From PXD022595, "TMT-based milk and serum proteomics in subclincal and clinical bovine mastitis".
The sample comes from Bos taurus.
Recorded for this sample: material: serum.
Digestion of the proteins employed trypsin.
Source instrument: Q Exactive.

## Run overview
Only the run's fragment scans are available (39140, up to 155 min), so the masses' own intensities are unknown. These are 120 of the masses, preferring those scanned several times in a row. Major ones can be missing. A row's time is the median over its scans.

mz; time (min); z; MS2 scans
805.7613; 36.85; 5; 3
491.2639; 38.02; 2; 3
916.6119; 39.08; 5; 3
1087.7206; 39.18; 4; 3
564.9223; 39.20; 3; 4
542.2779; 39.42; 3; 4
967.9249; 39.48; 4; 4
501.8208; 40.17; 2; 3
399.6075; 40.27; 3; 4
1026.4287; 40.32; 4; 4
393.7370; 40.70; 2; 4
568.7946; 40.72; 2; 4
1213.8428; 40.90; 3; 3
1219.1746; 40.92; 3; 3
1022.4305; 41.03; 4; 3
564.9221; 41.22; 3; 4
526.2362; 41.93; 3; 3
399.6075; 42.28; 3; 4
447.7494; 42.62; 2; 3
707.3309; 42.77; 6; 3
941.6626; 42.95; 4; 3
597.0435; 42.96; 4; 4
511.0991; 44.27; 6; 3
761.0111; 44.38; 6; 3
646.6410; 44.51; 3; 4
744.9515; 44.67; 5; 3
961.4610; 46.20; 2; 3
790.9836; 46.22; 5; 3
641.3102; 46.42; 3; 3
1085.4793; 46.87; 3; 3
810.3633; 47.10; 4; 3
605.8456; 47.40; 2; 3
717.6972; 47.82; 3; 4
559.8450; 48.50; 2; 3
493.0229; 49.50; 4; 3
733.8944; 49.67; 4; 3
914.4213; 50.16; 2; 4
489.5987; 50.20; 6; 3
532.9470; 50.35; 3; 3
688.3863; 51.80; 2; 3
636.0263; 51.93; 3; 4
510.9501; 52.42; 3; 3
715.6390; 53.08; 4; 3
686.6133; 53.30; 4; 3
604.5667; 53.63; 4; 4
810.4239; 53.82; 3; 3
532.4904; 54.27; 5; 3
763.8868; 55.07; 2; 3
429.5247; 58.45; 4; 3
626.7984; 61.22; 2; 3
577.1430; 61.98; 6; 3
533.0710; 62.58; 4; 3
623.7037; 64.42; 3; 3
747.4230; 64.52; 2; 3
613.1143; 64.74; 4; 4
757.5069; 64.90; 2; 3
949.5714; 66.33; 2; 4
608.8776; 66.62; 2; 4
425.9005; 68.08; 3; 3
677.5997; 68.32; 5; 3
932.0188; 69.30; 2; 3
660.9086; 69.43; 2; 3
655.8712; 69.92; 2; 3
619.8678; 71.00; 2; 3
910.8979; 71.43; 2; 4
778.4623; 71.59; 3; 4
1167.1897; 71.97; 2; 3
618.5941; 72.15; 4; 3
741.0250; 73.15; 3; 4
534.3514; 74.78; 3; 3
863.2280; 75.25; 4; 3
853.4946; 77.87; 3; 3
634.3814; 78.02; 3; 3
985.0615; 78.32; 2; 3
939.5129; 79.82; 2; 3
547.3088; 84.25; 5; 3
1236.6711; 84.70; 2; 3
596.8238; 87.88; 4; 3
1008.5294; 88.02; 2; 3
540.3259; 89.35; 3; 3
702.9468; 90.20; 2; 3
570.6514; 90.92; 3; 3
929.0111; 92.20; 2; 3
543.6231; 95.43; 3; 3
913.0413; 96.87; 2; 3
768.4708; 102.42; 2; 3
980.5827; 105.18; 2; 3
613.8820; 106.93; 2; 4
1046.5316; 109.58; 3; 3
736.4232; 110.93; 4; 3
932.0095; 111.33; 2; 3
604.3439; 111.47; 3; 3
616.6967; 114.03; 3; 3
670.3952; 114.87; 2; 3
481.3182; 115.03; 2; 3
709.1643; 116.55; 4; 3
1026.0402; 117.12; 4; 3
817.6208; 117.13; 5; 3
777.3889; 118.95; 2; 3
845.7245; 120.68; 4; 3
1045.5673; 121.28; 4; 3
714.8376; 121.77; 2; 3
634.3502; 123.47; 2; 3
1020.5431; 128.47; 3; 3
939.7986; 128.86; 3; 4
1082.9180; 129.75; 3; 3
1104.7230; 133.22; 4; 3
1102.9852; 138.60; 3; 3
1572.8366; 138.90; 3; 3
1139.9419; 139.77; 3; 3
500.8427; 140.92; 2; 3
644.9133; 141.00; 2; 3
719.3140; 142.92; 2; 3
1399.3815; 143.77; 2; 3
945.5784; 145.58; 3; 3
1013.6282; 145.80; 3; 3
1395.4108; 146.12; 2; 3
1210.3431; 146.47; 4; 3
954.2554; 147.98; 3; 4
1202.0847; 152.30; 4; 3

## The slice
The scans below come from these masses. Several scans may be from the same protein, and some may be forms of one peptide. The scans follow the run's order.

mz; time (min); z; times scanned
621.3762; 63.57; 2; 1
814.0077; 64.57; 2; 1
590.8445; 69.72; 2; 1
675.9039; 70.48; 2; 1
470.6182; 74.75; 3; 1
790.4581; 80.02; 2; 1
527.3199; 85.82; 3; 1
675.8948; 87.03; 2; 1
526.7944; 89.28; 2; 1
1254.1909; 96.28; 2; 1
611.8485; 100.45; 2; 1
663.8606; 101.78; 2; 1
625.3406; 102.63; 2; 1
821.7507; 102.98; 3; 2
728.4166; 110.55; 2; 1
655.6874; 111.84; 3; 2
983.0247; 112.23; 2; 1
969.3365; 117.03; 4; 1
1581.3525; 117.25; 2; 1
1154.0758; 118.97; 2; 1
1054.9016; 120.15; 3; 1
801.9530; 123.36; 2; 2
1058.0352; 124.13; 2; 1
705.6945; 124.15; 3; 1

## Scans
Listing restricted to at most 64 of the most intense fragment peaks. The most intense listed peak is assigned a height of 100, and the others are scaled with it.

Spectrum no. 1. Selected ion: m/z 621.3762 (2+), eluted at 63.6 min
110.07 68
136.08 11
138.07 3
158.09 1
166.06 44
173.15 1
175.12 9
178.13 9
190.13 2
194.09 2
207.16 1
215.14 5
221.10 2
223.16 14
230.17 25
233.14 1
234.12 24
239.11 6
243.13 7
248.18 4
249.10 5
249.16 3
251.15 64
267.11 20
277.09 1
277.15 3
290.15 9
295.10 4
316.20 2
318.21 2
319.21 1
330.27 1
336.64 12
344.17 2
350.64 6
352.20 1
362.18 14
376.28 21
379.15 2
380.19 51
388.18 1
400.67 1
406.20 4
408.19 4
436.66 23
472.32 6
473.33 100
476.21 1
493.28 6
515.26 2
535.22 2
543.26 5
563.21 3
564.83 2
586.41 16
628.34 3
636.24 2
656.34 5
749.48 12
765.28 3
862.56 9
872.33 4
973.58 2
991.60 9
Top hit: IHELYLPK[+229.1629]
Confidence: high, 99%
What each peak is: {"376.28": "y1+", "473.33": "y2+", "586.41": "y3+", "749.48": "y4+", "862.56": "y5+", "991.60": "y6+", "564.83": "y7++", "251.15": "b2+", "380.19": "b3+", "493.28": "b4+", "656.34": "b5+", "233.14": "b2-H2O+", "362.18": "b3-H2O+", "223.16": "a2+", "352.20": "a3+", "628.34": "a5+", "215.14": "internal EL-CO", "239.11": "internal HE-CO", "243.13": "internal EL", "249.10": "internal HE-H2O", "249.16": "internal LY-CO", "267.11": "internal HE", "277.15": "internal LY", "388.18": "internal ELY-H2O", "406.20": "internal ELY", "543.26": "internal HELY", "110.07": "imm(H)", "136.08": "imm(Y)", "230.17": "tag ion"}

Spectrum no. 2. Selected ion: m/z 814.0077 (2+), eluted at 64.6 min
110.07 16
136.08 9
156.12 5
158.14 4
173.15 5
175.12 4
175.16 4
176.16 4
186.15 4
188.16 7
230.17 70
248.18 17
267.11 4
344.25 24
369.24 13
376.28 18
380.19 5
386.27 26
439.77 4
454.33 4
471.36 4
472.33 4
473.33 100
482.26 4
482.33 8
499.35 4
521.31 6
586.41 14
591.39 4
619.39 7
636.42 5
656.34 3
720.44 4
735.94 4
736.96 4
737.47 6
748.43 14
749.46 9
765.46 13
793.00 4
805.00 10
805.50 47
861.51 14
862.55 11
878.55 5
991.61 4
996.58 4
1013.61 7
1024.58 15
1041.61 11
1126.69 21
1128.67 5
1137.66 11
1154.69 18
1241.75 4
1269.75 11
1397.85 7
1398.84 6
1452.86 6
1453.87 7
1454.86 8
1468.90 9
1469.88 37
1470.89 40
Compared with scan 1, the neutral mass is about 385.26 Da heavier. Shared peaks include scan 1's y1+, y2+, y3+, y4+, y5+ and y6+. Moved by the same mass: that scan's b2+ to 636.42 (b3+ here), b3+ to 765.46 (b4+ here), b4+ to 878.55 (b5+ here), b5+ to 1041.61 (b6+ here).
Top hit: [+229.1629]-RIHELYLPK[+229.1629]
Confidence: high, 99%
What each peak is: {"376.28": "y1+", "473.33": "y2+", "586.41": "y3+", "749.46": "y4+", "862.55": "y5+", "991.61": "y6+", "1128.67": "y7+", "1241.75": "y8+", "386.27": "b1+", "499.35": "b2+", "636.42": "b3+", "765.46": "b4+", "878.55": "b5+", "439.77": "b5++", "1041.61": "b6+", "521.31": "b6++", "1154.69": "b7+", "482.33": "b2-NH3+", "619.39": "b3-NH3+", "748.43": "b4-NH3+", "861.51": "b5-NH3+", "1024.58": "b6-NH3+", "1137.66": "b7-NH3+", "471.36": "a2+", "737.47": "a4+", "1013.61": "a6+", "1126.69": "a7+", "805.00": "parent-H2O++", "805.50": "parent-NH3++", "267.11": "internal HE", "380.19": "internal IHE", "110.07": "imm(H)", "136.08": "imm(Y)", "230.17": "tag ion"}

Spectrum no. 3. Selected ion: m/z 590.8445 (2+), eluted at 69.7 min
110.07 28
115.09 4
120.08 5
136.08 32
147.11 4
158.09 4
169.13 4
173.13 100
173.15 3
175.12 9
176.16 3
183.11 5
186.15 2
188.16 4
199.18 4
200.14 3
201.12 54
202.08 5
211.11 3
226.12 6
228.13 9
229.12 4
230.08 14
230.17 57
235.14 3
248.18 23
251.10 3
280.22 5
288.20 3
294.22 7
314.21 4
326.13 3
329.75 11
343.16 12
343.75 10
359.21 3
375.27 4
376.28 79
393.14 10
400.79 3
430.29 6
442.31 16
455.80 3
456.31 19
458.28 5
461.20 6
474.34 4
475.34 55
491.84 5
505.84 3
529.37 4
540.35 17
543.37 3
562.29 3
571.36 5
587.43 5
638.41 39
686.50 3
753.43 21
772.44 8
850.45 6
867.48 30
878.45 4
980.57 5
Top hit: SLINDYVK[+229.1629]
Confidence: high, 99%
What each peak is: {"376.28": "y1+", "475.34": "y2+", "638.41": "y3+", "753.43": "y4+", "867.48": "y5+", "980.57": "y6+", "201.12": "b2+", "314.21": "b3+", "850.45": "y5-NH3+", "183.11": "b2-H2O+", "173.13": "a2+", "200.14": "internal IN-CO", "202.08": "internal ND-CO", "228.13": "internal IN", "230.08": "internal ND", "343.16": "internal IND", "393.14": "internal NDY", "136.08": "imm(Y)", "230.17": "tag ion"}

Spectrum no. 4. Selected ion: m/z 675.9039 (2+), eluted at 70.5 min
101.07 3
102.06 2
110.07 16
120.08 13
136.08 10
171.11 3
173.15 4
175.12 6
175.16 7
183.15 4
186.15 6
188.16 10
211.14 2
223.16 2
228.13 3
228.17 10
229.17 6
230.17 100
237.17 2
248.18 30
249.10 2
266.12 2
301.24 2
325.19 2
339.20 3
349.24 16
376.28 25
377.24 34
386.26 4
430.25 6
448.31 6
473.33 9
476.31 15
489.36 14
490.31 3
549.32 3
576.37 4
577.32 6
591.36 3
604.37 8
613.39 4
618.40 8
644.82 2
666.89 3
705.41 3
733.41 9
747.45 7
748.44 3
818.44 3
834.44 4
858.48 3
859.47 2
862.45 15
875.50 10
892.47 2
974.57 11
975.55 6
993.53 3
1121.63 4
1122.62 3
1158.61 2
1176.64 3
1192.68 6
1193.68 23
Top hit: [+229.1629]-FVQEELK[+229.1629]
Confidence: high, 99%
What each peak is: {"376.28": "y1+", "489.36": "y2+", "618.40": "y3+", "747.45": "y4+", "875.50": "y5+", "974.57": "y6+", "377.24": "b1+", "476.31": "b2+", "604.37": "b3+", "733.41": "b4+", "862.45": "b5+", "858.48": "y5-NH3+", "349.24": "a1+", "448.31": "a2+", "576.37": "a3+", "705.41": "a4+", "101.07": "imm(Q)", "102.06": "imm(E)", "120.08": "imm(F)", "230.17": "tag ion"}

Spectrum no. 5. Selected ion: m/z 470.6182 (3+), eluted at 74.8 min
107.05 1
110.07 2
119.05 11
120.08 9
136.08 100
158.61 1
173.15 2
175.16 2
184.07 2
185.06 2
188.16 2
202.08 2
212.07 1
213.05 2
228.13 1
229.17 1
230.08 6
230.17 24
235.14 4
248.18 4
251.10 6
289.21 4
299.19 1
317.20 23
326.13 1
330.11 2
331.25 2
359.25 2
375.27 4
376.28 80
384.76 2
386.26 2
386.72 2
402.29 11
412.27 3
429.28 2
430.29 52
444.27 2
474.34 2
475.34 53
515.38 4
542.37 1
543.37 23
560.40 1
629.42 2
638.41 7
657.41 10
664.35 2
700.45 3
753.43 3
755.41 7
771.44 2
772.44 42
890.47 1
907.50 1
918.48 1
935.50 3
Against scan 3, the neutral mass is about 229.16 Da heavier. Recurring here: that scan's y1+, y2+, y3+ and y4+. Moved by the same mass: that scan's b2+ to 430.29, b3+ to 543.37.
Top hit: [+229.1629]-SLINDYVK[+229.1629]
Confidence: high, 99%
What each peak is: {"376.28": "y1+", "475.34": "y2+", "638.41": "y3+", "753.43": "y4+", "317.20": "b1+", "430.29": "b2+", "543.37": "b3+", "657.41": "b4+", "772.44": "b5+", "935.50": "b6+", "359.25": "y1-NH3+", "412.27": "b2-H2O+", "755.41": "b5-NH3+", "918.48": "b6-NH3+", "289.21": "a1+", "402.29": "a2+", "515.38": "a3+", "629.42": "a4+", "907.50": "a6+", "202.08": "internal ND-CO", "228.13": "internal IN", "230.08": "internal ND", "136.08": "imm(Y)", "230.17": "tag ion"}

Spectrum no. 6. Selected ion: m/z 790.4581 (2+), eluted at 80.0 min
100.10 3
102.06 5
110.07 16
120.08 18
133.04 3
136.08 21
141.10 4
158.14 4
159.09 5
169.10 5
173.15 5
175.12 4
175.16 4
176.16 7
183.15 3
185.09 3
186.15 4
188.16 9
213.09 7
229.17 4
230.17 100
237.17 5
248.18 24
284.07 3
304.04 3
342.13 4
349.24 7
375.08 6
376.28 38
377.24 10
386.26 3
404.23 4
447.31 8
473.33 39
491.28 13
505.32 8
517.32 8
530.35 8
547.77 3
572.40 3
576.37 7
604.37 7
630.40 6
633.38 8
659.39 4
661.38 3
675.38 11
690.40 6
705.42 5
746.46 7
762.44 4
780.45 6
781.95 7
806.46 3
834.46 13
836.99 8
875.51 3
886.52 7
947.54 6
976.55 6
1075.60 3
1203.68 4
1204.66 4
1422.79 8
Top hit: [+229.1629]-FNLTEIQEK[+229.1629]
Confidence: high, 99%
What each peak is: {"376.28": "y1+", "505.32": "y2+", "633.38": "y3+", "746.46": "y4+", "875.51": "y5+", "976.55": "y6+", "1203.68": "y8+", "377.24": "b1+", "491.28": "b2+", "604.37": "b3+", "705.42": "b4+", "834.46": "b5+", "947.54": "b6+", "1075.60": "b7+", "1204.66": "b8+", "349.24": "a1+", "576.37": "a3+", "806.46": "a5+", "781.95": "parent-NH3++", "102.06": "imm(E)", "120.08": "imm(F)", "230.17": "tag ion"}

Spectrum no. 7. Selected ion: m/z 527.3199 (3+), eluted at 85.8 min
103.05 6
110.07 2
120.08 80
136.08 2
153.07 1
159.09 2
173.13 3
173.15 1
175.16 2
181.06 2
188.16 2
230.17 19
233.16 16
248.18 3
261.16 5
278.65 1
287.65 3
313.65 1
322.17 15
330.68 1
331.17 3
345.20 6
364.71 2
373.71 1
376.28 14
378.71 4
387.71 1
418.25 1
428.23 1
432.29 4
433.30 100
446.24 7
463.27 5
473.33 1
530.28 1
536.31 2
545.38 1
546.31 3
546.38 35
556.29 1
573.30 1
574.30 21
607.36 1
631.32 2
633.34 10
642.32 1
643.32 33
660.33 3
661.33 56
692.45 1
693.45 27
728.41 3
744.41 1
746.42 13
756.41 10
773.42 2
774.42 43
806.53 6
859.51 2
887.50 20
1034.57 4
Top hit: [+229.1629]-DTQSIIFLGK[+229.1629]
Confidence: high, 99%
What each peak is: {"376.28": "y1+", "433.30": "y2+", "546.38": "y3+", "693.45": "y4+", "806.53": "y5+", "345.20": "b1+", "446.24": "b2+", "574.30": "b3+", "661.33": "b4+", "774.42": "b5+", "887.50": "b6+", "1034.57": "b7+", "428.23": "b2-H2O+", "556.29": "b3-H2O+", "643.32": "b4-H2O+", "756.41": "b5-H2O+", "418.25": "a2+", "546.31": "a3+", "633.34": "a4+", "746.42": "a5+", "859.51": "a6+", "233.16": "internal IF-CO", "261.16": "internal IF", "120.08": "imm(F)", "230.17": "tag ion"}

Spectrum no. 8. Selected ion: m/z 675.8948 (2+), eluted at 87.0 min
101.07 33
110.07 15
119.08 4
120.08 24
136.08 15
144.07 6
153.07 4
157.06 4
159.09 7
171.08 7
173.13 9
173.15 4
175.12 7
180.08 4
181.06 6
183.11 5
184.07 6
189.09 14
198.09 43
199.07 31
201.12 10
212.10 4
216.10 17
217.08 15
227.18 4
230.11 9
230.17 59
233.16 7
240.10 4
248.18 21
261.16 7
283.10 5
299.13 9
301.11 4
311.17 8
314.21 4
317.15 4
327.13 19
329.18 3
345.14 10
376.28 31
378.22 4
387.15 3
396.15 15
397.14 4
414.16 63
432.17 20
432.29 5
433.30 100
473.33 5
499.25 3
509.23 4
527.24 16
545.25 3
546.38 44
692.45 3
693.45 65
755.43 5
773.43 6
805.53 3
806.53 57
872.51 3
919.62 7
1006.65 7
Against scan 7, the neutral mass is about 229.16 Da lighter. Recurring here: scan 7's y1+, y2+, y3+, y4+ and y5+. Moved by the same mass: scan 7's b2+ to 217.08, b3+ to 345.14, b4+ to 432.17, b5+ to 545.25.
Top hit: DTQSIIFLGK[+229.1629]
Confidence: high, 99%
What each peak is: {"376.28": "y1+", "433.30": "y2+", "546.38": "y3+", "693.45": "y4+", "806.53": "y5+", "919.62": "y6+", "1006.65": "y7+", "217.08": "b2+", "345.14": "b3+", "432.17": "b4+", "545.25": "b5+", "199.07": "b2-H2O+", "327.13": "b3-H2O+", "414.16": "b4-H2O+", "527.24": "b5-H2O+", "189.09": "a2+", "317.15": "a3+", "173.13": "internal SI-CO", "183.11": "internal SI-H2O", "198.09": "internal QS-H2O", "201.12": "internal SI", "212.10": "internal TQ-H2O", "216.10": "internal QS", "227.18": "internal II", "230.11": "internal TQ", "233.16": "internal IF-CO", "261.16": "internal IF", "311.17": "internal QSI-H2O", "314.21": "internal SII", "329.18": "internal QSI", "101.07": "imm(Q)", "120.08": "imm(F)", "230.17": "tag ion"}

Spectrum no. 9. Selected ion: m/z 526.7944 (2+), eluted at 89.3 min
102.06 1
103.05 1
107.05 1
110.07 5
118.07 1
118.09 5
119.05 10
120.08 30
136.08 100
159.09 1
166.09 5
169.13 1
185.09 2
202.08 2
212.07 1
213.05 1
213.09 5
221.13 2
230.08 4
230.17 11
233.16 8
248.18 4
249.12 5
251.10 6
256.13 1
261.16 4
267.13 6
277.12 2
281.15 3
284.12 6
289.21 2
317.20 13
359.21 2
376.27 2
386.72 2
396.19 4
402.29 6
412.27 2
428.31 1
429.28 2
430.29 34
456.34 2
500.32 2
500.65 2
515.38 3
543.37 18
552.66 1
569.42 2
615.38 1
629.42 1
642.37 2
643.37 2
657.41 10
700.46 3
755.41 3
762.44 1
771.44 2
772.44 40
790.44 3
Relative to scan 5, this peptide measures about 357.26 Da lighter. Shared peaks include scan 5's b1+, b2+, b3+, b4+ and b5+. Shifted by that mass: that scan's y2+ to 118.09 (y1+ here), y3+ to 281.15 (y2+ here).
Top hit: [+229.1629]-SLINDYV
Confidence: high, 98%
What each peak is: {"118.09": "y1+", "281.15": "y2+", "317.20": "b1+", "430.29": "b2+", "543.37": "b3+", "657.41": "b4+", "772.44": "b5+", "412.27": "b2-H2O+", "755.41": "b5-NH3+", "289.21": "a1+", "402.29": "a2+", "515.38": "a3+", "629.42": "a4+", "202.08": "internal ND-CO", "230.08": "internal ND", "136.08": "imm(Y)", "230.17": "tag ion"}

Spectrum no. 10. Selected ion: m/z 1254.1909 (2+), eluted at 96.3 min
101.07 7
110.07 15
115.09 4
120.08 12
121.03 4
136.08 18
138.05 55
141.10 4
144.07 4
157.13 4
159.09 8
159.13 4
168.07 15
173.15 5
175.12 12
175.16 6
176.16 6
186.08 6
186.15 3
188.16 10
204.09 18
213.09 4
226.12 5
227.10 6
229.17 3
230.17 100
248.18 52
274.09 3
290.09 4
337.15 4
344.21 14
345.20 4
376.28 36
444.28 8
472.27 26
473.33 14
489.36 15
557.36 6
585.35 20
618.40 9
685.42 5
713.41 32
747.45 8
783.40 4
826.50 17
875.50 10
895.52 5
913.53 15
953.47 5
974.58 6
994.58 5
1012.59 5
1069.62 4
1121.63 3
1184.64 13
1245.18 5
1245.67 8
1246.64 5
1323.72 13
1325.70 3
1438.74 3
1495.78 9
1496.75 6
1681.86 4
Relative to scan 4, the neutral mass is about 1156.57 Da heavier. Shared peaks include that scan's y1+, y2+, y3+, y4+, y5+ and y6+.
Top hit: [+229.1629]-NQLQLSVGN[+0.9840]AMFVQEELK[+229.1629]
Confidence: fairly high, 90%
What each peak is: {"376.28": "y1+", "489.36": "y2+", "618.40": "y3+", "747.45": "y4+", "875.50": "y5+", "974.58": "y6+", "1121.63": "y7+", "1323.72": "y9+", "1438.74": "y10+", "1495.78": "y11+", "1681.86": "y13+", "344.21": "b1+", "472.27": "b2+", "585.35": "b3+", "713.41": "b4+", "826.50": "b5+", "913.53": "b6+", "1012.59": "b7+", "1069.62": "b8+", "1184.64": "b9+", "895.52": "b6-H2O+", "994.58": "b7-H2O+", "444.28": "a2+", "557.36": "a3+", "685.42": "a4+", "1245.18": "parent-H2O++", "1245.67": "parent-NH3++", "101.07": "imm(Q)", "120.08": "imm(F)", "230.17": "tag ion"}

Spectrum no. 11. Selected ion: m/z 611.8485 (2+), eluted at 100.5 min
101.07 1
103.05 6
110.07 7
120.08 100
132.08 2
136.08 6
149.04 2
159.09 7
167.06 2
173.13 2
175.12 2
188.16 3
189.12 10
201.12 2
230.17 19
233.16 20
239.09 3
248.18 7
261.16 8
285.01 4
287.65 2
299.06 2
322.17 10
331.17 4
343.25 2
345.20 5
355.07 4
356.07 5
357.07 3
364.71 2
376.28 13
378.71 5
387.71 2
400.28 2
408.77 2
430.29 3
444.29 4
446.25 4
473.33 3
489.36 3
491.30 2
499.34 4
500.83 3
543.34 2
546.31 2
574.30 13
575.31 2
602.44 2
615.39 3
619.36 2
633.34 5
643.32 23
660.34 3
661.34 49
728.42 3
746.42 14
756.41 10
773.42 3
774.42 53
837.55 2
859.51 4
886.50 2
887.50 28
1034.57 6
Compared with scan 7, the neutral mass is about 357.26 Da lighter. Shared peaks include scan 7's b1+, b2+, b3+, b4+, b5+, b6+ and b7+. Moved by the same mass: scan 7's y3+ to 189.12 (y2+ here).
Top hit: [+229.1629]-DTQSIIFLG
Confidence: high, 99%
What each peak is: {"189.12": "y2+", "345.20": "b1+", "446.25": "b2+", "574.30": "b3+", "661.34": "b4+", "774.42": "b5+", "887.50": "b6+", "1034.57": "b7+", "643.32": "b4-H2O+", "756.41": "b5-H2O+", "546.31": "a3+", "633.34": "a4+", "746.42": "a5+", "859.51": "a6+", "173.13": "internal SI-CO", "201.12": "internal SI", "233.16": "internal IF-CO", "261.16": "internal IF", "101.07": "imm(Q)", "120.08": "imm(F)", "230.17": "tag ion"}

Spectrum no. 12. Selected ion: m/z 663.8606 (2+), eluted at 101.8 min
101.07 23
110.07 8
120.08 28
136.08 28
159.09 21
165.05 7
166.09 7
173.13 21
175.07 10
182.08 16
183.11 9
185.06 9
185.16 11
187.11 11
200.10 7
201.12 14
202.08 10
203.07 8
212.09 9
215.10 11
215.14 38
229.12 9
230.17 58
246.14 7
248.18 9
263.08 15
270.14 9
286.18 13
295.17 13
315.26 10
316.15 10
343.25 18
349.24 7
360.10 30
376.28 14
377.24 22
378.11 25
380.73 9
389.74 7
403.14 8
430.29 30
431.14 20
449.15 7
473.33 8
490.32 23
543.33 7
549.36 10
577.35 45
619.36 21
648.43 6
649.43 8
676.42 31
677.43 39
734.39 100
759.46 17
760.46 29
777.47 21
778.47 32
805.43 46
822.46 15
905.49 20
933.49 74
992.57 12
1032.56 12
Top hit: [+229.1629]-FIEDAQVLY
Confidence: high, 99%
What each peak is: {"182.08": "y1+", "295.17": "y2+", "377.24": "b1+", "490.32": "b2+", "619.36": "b3+", "734.39": "b4+", "805.43": "b5+", "933.49": "b6+", "1032.56": "b7+", "349.24": "a1+", "905.49": "a6+", "101.07": "imm(Q)", "120.08": "imm(F)", "136.08": "imm(Y)", "230.17": "tag ion"}

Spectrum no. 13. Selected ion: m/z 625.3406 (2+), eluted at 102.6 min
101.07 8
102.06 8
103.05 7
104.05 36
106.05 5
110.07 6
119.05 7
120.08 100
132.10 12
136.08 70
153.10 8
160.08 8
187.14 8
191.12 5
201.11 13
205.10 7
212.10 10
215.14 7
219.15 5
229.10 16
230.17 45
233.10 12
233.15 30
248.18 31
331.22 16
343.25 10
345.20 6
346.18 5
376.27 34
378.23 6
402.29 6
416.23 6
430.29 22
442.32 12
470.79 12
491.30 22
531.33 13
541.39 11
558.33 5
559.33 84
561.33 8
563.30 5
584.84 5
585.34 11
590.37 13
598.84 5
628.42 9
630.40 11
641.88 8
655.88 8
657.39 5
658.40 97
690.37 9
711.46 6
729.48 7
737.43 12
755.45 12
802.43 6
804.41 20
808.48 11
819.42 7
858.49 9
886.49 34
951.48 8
Top hit: [+229.1629]-TVEVPMMTL
Confidence: high, 99%
What each peak is: {"132.10": "y1+", "233.15": "y2+", "331.22": "b1+", "430.29": "b2+", "559.33": "b3+", "658.40": "b4+", "755.45": "b5+", "886.49": "b6+", "215.14": "y2-H2O+", "346.18": "y3-H2O+", "737.43": "b5-H2O+", "402.29": "a2+", "531.33": "a3+", "630.40": "a4+", "858.49": "a6+", "102.06": "imm(E)", "104.05": "imm(M)", "230.17": "tag ion"}

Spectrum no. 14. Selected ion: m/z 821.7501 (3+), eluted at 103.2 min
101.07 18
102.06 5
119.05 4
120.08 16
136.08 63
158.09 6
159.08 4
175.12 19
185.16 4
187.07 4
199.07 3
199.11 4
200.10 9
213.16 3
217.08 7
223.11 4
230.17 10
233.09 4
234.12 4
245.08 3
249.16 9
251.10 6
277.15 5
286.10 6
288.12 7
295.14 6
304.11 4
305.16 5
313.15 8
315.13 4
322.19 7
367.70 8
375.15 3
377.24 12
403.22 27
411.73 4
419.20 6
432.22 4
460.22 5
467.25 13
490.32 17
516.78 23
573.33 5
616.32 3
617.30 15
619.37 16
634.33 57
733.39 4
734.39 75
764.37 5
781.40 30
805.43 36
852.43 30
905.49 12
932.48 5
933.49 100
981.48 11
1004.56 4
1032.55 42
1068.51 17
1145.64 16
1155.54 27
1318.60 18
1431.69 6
Compared with scan 12, this peptide measures about 1136.52 Da heavier. The peaks in common include that scan's b1+, b2+, b3+, b4+, b5+, b6+ and b7+. Shifted by that mass: scan 12's y1+ to 1318.60 (y11+ here), y2+ to 1431.69 (y12+ here).
Top hit: [+229.1629]-FIEDAQVLYSSEAFPTNFR
Confidence: high, 99%
What each peak is: {"175.12": "y1+", "322.19": "y2+", "634.33": "y5+", "781.40": "y6+", "852.43": "y7+", "981.48": "y8+", "1068.51": "y9+", "1155.54": "y10+", "1318.60": "y11+", "1431.69": "y12+", "377.24": "b1+", "490.32": "b2+", "619.37": "b3+", "734.39": "b4+", "805.43": "b5+", "933.49": "b6+", "1032.55": "b7+", "1145.64": "b8+", "158.09": "y1-NH3+", "305.16": "y2-NH3+", "419.20": "y3-NH3+", "616.32": "y5-H2O+", "617.30": "y5-NH3+", "764.37": "y6-NH3+", "905.49": "a6+", "1004.56": "a7+", "159.08": "internal DA-CO", "185.16": "internal VL-CO", "187.07": "internal DA", "199.07": "internal SE-H2O", "199.11": "internal PT", "200.10": "internal AQ", "213.16": "internal VL", "217.08": "internal SE", "223.11": "internal YS-CO", "233.09": "internal YS-H2O", "245.08": "internal ED", "249.16": "internal LY-CO", "251.10": "internal YS", "277.15": "internal LY", "286.10": "internal SSE-H2O", "288.12": "internal SEA", "295.14": "internal PTN-H2O", "304.11": "internal SSE", "313.15": "internal PTN", "315.13": "internal DAQ", "375.15": "internal SSEA", "460.22": "internal FPTN", "101.07": "imm(Q)", "102.06": "imm(E)", "120.08": "imm(F)", "136.08": "imm(Y)", "230.17": "tag ion"}

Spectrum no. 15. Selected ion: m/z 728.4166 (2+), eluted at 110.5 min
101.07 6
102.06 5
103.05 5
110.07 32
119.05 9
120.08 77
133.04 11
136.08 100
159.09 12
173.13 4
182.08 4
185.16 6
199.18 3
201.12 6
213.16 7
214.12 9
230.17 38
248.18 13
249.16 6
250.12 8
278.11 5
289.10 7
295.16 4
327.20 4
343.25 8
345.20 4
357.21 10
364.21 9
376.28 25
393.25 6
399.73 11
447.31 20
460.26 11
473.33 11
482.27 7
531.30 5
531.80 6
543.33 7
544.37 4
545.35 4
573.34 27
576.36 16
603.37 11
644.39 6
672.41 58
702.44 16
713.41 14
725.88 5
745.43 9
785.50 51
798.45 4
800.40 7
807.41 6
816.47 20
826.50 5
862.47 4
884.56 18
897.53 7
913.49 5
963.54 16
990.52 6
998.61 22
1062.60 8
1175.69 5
Top hit: [+229.1629]-TELVLVNYIY
Confidence: high, 99%
What each peak is: {"182.08": "y1+", "295.16": "y2+", "460.26": "b2+", "573.34": "b3+", "672.41": "b4+", "785.50": "b5+", "884.56": "b6+", "998.61": "b7+", "545.35": "a3+", "327.20": "internal LVN", "102.06": "imm(E)", "136.08": "imm(Y)", "230.17": "tag ion"}

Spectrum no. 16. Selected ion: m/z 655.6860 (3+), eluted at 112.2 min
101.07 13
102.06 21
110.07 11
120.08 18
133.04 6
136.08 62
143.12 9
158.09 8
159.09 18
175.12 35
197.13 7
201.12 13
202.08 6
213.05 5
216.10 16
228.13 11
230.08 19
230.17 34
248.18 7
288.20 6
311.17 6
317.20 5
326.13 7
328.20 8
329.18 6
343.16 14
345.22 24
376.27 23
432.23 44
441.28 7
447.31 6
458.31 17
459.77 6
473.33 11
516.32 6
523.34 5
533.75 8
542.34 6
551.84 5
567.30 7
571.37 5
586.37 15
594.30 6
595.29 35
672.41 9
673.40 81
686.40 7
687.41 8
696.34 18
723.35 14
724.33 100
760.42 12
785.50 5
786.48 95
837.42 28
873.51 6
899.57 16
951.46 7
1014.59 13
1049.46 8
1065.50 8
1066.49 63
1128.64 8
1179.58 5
Top hit: [+229.1629]-SN[+0.9840]YELNDILSQLGIR
Confidence: high, 99%
What each peak is: {"175.12": "y1+", "288.20": "y2+", "345.22": "y3+", "458.31": "y4+", "586.37": "y5+", "673.40": "y6+", "786.48": "y7+", "899.57": "y8+", "1014.59": "y9+", "1128.64": "y10+", "317.20": "b1+", "432.23": "b2+", "595.29": "b3+", "724.33": "b4+", "837.42": "b5+", "951.46": "b6+", "1066.49": "b7+", "1179.58": "b8+", "158.09": "y1-NH3+", "328.20": "y3-NH3+", "441.28": "y4-NH3+", "1049.46": "b7-NH3+", "567.30": "a3+", "696.34": "a4+", "201.12": "internal LS", "202.08": "internal ND-CO", "216.10": "internal SQ", "228.13": "internal LN", "230.08": "internal ND", "343.16": "internal LND", "101.07": "imm(Q)", "102.06": "imm(E)", "136.08": "imm(Y)", "230.17": "tag ion"}

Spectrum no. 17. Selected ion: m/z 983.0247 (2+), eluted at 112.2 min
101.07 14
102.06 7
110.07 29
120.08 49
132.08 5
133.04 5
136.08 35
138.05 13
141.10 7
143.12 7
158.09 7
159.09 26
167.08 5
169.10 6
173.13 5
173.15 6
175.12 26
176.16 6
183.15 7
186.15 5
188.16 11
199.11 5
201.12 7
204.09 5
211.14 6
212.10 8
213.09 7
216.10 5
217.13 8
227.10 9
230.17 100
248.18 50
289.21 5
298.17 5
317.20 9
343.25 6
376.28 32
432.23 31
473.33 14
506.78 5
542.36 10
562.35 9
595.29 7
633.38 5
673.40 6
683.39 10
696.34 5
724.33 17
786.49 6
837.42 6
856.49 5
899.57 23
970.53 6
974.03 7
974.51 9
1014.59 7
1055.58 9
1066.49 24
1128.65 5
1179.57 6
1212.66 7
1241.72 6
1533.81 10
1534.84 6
The same neutral mass as scan 16, at another charge and at about the same time. Recurring here: scan 16's b7+, b8+, y1+, y6+, y7+, y8+, y9+ and y10+.
Top hit: [+229.1629]-SN[+0.9840]YELNDILSQLGIR
Confidence: high, 99%
What each peak is: {"175.12": "y1+", "673.40": "y6+", "786.49": "y7+", "899.57": "y8+", "1014.59": "y9+", "1128.65": "y10+", "1241.72": "y11+", "1533.81": "y13+", "317.20": "b1+", "432.23": "b2+", "595.29": "b3+", "724.33": "b4+", "837.42": "b5+", "1066.49": "b7+", "1179.57": "b8+", "158.09": "y1-NH3+", "289.21": "a1+", "696.34": "a4+", "974.03": "parent-H2O++", "974.51": "parent-NH3++", "101.07": "imm(Q)", "102.06": "imm(E)", "136.08": "imm(Y)", "230.17": "tag ion"}

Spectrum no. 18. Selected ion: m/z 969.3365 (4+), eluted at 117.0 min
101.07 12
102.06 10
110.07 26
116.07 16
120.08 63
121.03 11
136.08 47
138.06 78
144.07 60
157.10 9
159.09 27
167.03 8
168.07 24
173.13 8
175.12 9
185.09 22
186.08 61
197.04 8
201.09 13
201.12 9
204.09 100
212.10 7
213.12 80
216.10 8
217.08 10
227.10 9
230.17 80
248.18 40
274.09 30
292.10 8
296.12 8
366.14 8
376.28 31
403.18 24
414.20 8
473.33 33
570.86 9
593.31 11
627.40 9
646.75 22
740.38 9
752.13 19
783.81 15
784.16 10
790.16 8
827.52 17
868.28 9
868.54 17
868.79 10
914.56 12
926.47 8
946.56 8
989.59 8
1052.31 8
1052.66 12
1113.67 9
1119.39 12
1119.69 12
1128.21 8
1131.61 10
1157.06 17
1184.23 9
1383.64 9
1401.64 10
Top hit: [+229.1629]-VNRPFLIAIVLK[+229.1629]DTQSIIFLGK[+229.1629]VTNPSEA selected as M+3
Confidence: low, 55%
Other contenders: anything else - low, 45%
What each peak is: {"403.18": "y4+", "1131.61": "y9+", "570.86": "b8++", "627.40": "b9++", "646.75": "b13+++", "752.13": "b16+++", "1184.23": "b17++", "827.52": "b18+++", "201.09": "y2-H2O+", "101.07": "imm(Q)", "102.06": "imm(E)", "120.08": "imm(F)", "230.17": "tag ion"}

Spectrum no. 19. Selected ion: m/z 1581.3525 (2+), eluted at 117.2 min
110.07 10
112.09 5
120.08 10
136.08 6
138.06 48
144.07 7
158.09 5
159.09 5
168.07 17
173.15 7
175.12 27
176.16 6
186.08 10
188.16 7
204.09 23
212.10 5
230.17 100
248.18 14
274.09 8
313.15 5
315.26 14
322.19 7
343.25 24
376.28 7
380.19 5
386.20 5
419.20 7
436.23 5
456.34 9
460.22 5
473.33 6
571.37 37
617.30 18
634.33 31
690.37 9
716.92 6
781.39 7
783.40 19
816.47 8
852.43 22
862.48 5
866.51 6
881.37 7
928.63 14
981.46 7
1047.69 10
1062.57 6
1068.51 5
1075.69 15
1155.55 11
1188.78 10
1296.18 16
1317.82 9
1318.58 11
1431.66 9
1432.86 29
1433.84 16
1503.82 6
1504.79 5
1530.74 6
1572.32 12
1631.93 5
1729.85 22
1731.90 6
Against scan 14, the neutral mass is about 698.46 Da heavier. Shared peaks include that scan's y2+, y5+, y6+, y7+, y8+, y9+, y10+ and y12+. Shifted by that mass: scan 14's b1+ to 1075.69 (b5+ here), b2+ to 1188.78 (b6+ here), b3+ to 1317.82 (b7+ here), b4+ to 1432.86 (b8+ here), b6+ to 1631.93 (b10+ here).
Top hit: [+229.1629]-LLDK[+229.1629]FIEDAQVLYSSEAFPTNFR
Confidence: high, 99%
What each peak is: {"175.12": "y1+", "322.19": "y2+", "436.23": "y3+", "634.33": "y5+", "781.39": "y6+", "852.43": "y7+", "981.46": "y8+", "1068.51": "y9+", "1155.55": "y10+", "1431.66": "y12+", "1530.74": "y13+", "1729.85": "y15+", "1296.18": "y20++", "343.25": "b1+", "456.34": "b2+", "571.37": "b3+", "928.63": "b4+", "1075.69": "b5+", "1188.78": "b6+", "1317.82": "b7+", "1432.86": "b8+", "1631.93": "b10+", "158.09": "y1-NH3+", "419.20": "y3-NH3+", "617.30": "y5-NH3+", "315.26": "a1+", "1047.69": "a5+", "1572.32": "parent-H2O++", "313.15": "internal PTN", "460.22": "internal FPTN", "112.09": "imm(R-NH3)", "120.08": "imm(F)", "136.08": "imm(Y)", "230.17": "tag ion"}

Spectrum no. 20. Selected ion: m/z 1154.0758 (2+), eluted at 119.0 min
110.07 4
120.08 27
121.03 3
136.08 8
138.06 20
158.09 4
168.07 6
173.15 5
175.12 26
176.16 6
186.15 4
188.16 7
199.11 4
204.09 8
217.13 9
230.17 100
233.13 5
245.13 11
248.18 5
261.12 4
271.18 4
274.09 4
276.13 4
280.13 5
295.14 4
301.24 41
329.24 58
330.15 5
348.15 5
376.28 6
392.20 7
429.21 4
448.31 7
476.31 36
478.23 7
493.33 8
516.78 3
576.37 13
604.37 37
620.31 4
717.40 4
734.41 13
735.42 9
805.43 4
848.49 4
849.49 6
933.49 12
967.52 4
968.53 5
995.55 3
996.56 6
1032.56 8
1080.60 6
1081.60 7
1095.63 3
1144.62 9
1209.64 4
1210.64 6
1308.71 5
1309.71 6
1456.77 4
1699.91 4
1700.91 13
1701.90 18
Against scan 14, this peptide measures about 156.09 Da lighter. Recurring here: scan 14's b5+, b6+ and b7+. Moved by the same mass: scan 14's y5+ to 478.23 (y4+ here).
Top hit: [+229.1629]-FIEDAQVLYSSEAFPTNF
Confidence: fairly high, 85%
Other contenders: anything else - very low, 15%
What each peak is: {"280.13": "y2+", "478.23": "y4+", "805.43": "b5+", "933.49": "b6+", "1032.56": "b7+", "1308.71": "b9+", "120.08": "imm(F)", "136.08": "imm(Y)", "230.17": "tag ion", "1309.71": "b9+ iso1"}

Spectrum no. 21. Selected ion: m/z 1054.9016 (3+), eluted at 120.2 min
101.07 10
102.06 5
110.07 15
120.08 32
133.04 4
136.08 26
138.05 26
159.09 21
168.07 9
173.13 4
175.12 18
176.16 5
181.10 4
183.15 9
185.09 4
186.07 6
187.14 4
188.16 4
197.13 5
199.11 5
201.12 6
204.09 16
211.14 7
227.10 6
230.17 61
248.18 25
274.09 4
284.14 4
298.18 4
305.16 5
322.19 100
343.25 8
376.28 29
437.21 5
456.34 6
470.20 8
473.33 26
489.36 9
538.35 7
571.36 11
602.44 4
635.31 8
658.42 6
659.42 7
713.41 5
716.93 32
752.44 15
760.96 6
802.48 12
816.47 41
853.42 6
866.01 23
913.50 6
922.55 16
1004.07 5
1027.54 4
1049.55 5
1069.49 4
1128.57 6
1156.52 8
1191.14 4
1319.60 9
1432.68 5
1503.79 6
Compared with scan 19, this peptide measures about 0.99 Da heavier. Shared peaks include scan 19's b1+, b2+, b3+, y1+ and y2+. Moved by the same mass: that scan's y3+ to 437.21, y5+ to 635.31, y7+ to 853.42, y9+ to 1069.49, y10+ to 1156.52.
Top hit: [+229.1629]-LLDK[+229.1629]FIEDAQVLYSSEAFPTN[+0.9840]FR
Confidence: high, 99%
What each peak is: {"175.12": "y1+", "322.19": "y2+", "437.21": "y3+", "635.31": "y5+", "853.42": "y7+", "1069.49": "y9+", "1156.52": "y10+", "1319.60": "y11+", "1432.68": "y12+", "343.25": "b1+", "456.34": "b2+", "571.36": "b3+", "538.35": "b5++", "659.42": "b7++", "716.93": "b8++", "752.44": "b9++", "816.47": "b10++", "866.01": "b11++", "922.55": "b12++", "1004.07": "b13++", "1191.14": "b17++", "305.16": "y2-NH3+", "181.10": "internal PT-H2O", "199.11": "internal PT", "101.07": "imm(Q)", "102.06": "imm(E)", "120.08": "imm(F)", "136.08": "imm(Y)", "230.17": "tag ion"}

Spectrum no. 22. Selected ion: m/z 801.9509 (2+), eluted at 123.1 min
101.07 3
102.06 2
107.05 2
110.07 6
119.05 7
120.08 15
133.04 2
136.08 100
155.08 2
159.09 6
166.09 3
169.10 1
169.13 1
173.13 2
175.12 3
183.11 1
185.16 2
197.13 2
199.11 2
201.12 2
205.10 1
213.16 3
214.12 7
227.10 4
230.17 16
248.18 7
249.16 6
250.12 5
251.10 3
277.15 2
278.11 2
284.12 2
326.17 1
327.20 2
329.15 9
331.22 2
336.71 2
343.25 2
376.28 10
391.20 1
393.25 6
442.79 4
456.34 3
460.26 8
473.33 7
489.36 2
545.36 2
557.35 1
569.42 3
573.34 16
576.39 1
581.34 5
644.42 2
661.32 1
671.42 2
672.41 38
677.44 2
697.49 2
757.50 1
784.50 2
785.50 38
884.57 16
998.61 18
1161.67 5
Against scan 15, this peptide measures about 147.07 Da heavier. Recurring here: that scan's b2+, b3+, b4+, b5+, b6+ and b7+. Moved by the same mass: that scan's y1+ to 329.15 (y2+ here).
Top hit: [+229.1629]-TELVLVNYIYF
Confidence: high, 99%
What each peak is: {"166.09": "y1+", "329.15": "y2+", "331.22": "b1+", "460.26": "b2+", "573.34": "b3+", "672.41": "b4+", "785.50": "b5+", "884.57": "b6+", "998.61": "b7+", "1161.67": "b8+", "644.42": "a4+", "757.50": "a5+", "185.16": "internal LV-CO", "213.16": "internal LV", "214.12": "internal VN", "249.16": "internal YI-CO", "250.12": "internal NY-CO", "277.15": "internal YI", "278.11": "internal NY", "327.20": "internal LVN", "391.20": "internal NYI", "102.06": "imm(E)", "120.08": "imm(F)", "136.08": "imm(Y)", "230.17": "tag ion"}

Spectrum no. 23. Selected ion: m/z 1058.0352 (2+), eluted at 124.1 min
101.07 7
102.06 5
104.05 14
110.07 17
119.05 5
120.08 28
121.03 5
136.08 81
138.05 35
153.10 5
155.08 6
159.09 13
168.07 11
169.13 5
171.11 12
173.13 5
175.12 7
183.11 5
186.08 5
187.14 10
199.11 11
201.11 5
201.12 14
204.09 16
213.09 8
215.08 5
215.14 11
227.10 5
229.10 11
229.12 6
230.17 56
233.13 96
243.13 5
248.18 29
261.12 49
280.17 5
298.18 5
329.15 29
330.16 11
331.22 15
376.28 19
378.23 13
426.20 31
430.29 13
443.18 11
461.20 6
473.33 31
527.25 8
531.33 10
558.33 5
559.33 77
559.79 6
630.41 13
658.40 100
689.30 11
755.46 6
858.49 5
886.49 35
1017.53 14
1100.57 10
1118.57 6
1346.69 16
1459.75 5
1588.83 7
Compared with scan 13, the neutral mass is about 865.39 Da heavier. The peaks in common include scan 13's b1+, b2+, b3+, b4+, b5+ and b6+.
Top hit: [+229.1629]-TVEVPMMTLDLETPYF
Confidence: high, 99%
What each peak is: {"329.15": "y2+", "426.20": "y3+", "527.25": "y4+", "331.22": "b1+", "430.29": "b2+", "559.33": "b3+", "658.40": "b4+", "755.46": "b5+", "886.49": "b6+", "1017.53": "b7+", "1118.57": "b8+", "1346.69": "b10+", "1588.83": "b12+", "1100.57": "b8-H2O+", "531.33": "a3+", "630.41": "a4+", "171.11": "internal TP-CO", "187.14": "internal TL-CO", "199.11": "internal TP", "201.11": "internal PM-CO", "215.14": "internal TL", "229.10": "internal PM", "233.13": "internal PY-CO", "243.13": "internal LE", "261.12": "internal PY", "330.16": "internal TLD", "689.30": "internal PMMTLD", "102.06": "imm(E)", "104.05": "imm(M)", "120.08": "imm(F)", "136.08": "imm(Y)", "230.17": "tag ion"}

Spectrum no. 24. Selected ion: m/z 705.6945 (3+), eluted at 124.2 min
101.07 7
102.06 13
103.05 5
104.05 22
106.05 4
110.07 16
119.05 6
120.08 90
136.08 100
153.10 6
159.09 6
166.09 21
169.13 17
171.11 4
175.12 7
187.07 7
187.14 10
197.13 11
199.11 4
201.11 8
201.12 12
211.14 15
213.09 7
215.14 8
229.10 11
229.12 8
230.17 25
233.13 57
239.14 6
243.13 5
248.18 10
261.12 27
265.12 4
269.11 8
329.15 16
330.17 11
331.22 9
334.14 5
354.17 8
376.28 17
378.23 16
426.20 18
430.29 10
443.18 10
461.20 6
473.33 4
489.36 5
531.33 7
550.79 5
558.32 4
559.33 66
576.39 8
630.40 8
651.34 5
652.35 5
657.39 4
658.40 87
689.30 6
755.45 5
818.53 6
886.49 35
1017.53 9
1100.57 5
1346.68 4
Same neutral mass as scan 23, in a different charge state and at about the same time. The peaks in common include that scan's b3+, b4+, b5+, b6+, b7+, b10+, y2+ and y3+.
Top hit: [+229.1629]-TVEVPMMTLDLETPYF
Confidence: high, 99%
What each peak is: {"166.09": "y1+", "329.15": "y2+", "426.20": "y3+", "331.22": "b1+", "430.29": "b2+", "559.33": "b3+", "658.40": "b4+", "755.45": "b5+", "886.49": "b6+", "1017.53": "b7+", "1346.68": "b10+", "1100.57": "b8-H2O+", "531.33": "a3+", "630.40": "a4+", "169.13": "internal VP-CO", "171.11": "internal TP-CO", "187.14": "internal TL-CO", "197.13": "internal VP", "199.11": "internal TP", "201.11": "internal PM-CO", "201.12": "internal VE-CO", "215.14": "internal TL", "229.10": "internal PM", "229.12": "internal VE", "233.13": "internal PY-CO", "243.13": "internal LE", "261.12": "internal PY", "330.17": "internal TLD", "689.30": "internal PMMTLD", "102.06": "imm(E)", "104.05": "imm(M)", "120.08": "imm(F)", "136.08": "imm(Y)", "230.17": "tag ion"}

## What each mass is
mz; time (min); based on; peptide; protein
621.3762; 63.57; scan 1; IHELYLPK[+229.1629]; SERPINA3-1 (or a close relative)
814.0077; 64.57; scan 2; [+229.1629]-RIHELYLPK[+229.1629]; SERPINA3-1 (or a close relative)
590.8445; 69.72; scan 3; SLINDYVK[+229.1629]; SERPINA3-1 (or a close relative)
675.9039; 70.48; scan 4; [+229.1629]-FVQEELK[+229.1629]; SERPINA3-1 (or a close relative)
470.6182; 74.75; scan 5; [+229.1629]-SLINDYVK[+229.1629]; SERPINA3-1 (or a close relative)
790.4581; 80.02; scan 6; [+229.1629]-FNLTEIQEK[+229.1629]; SERPINA3-1 (or a close relative)
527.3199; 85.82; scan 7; [+229.1629]-DTQSIIFLGK[+229.1629]; SERPINA3-1 (or a close relative)
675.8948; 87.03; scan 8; DTQSIIFLGK[+229.1629]; SERPINA3-1 (or a close relative)
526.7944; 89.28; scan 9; [+229.1629]-SLINDYV; SERPINA3-1 (or a close relative)
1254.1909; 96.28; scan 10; [+229.1629]-NQLQLSVGN[+0.9840]AMFVQEELK[+229.1629]; SERPINA3-1 (or a close relative)
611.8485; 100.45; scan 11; [+229.1629]-DTQSIIFLG; SERPINA3-1 (or a close relative)
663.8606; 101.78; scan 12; [+229.1629]-FIEDAQVLY; SERPINA3-1 (or a close relative)
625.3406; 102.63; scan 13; [+229.1629]-TVEVPMMTL; SERPINA3-1 (or a close relative)
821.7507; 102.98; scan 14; [+229.1629]-FIEDAQVLYSSEAFPTNFR; SERPINA3-1 (or a close relative)
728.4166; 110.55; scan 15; [+229.1629]-TELVLVNYIY; SERPINA3-1 (or a close relative)
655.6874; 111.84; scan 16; [+229.1629]-SN[+0.9840]YELNDILSQLGIR; SERPINA3-1 (or a close relative)
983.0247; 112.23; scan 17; [+229.1629]-SN[+0.9840]YELNDILSQLGIR; SERPINA3-1 (or a close relative)
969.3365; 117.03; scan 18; [+229.1629]-VNRPFLIAIVLK[+229.1629]DTQSIIFLGK[+229.1629]VTNPSEA selected as M+3 (uncertain); SERPINA3-1, if the peptide is right
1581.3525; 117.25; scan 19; [+229.1629]-LLDK[+229.1629]FIEDAQVLYSSEAFPTNFR; SERPINA3-1 (or a close relative)
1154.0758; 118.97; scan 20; [+229.1629]-FIEDAQVLYSSEAFPTNF; SERPINA3-1 (or a close relative)
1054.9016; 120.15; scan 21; [+229.1629]-LLDK[+229.1629]FIEDAQVLYSSEAFPTN[+0.9840]FR; SERPINA3-1 (or a close relative)
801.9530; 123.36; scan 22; [+229.1629]-TELVLVNYIYF; SERPINA3-1 (or a close relative)
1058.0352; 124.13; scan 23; [+229.1629]-TVEVPMMTLDLETPYF; SERPINA3-1 (or a close relative)
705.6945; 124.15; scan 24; [+229.1629]-TVEVPMMTLDLETPYF; SERPINA3-1 (or a close relative)

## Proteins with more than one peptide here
- Scans 1, 2, 3, 4, 5, 6, 7, 8, 9, 10, 11, 12, 13, 14, 15, 16, 17, 19, 20, 21, 22, 23 and 24: 18 peptides of Serpin A3-1 (SERPINA3-1, Q9TTE1). These scans cover residues 99-107, 125-165, 172-179, 197-207, 232-247, 300-308, 313-327 and 395-404 of its 411 residues. Each could also come from a close relative. Scan 18 may belong here too.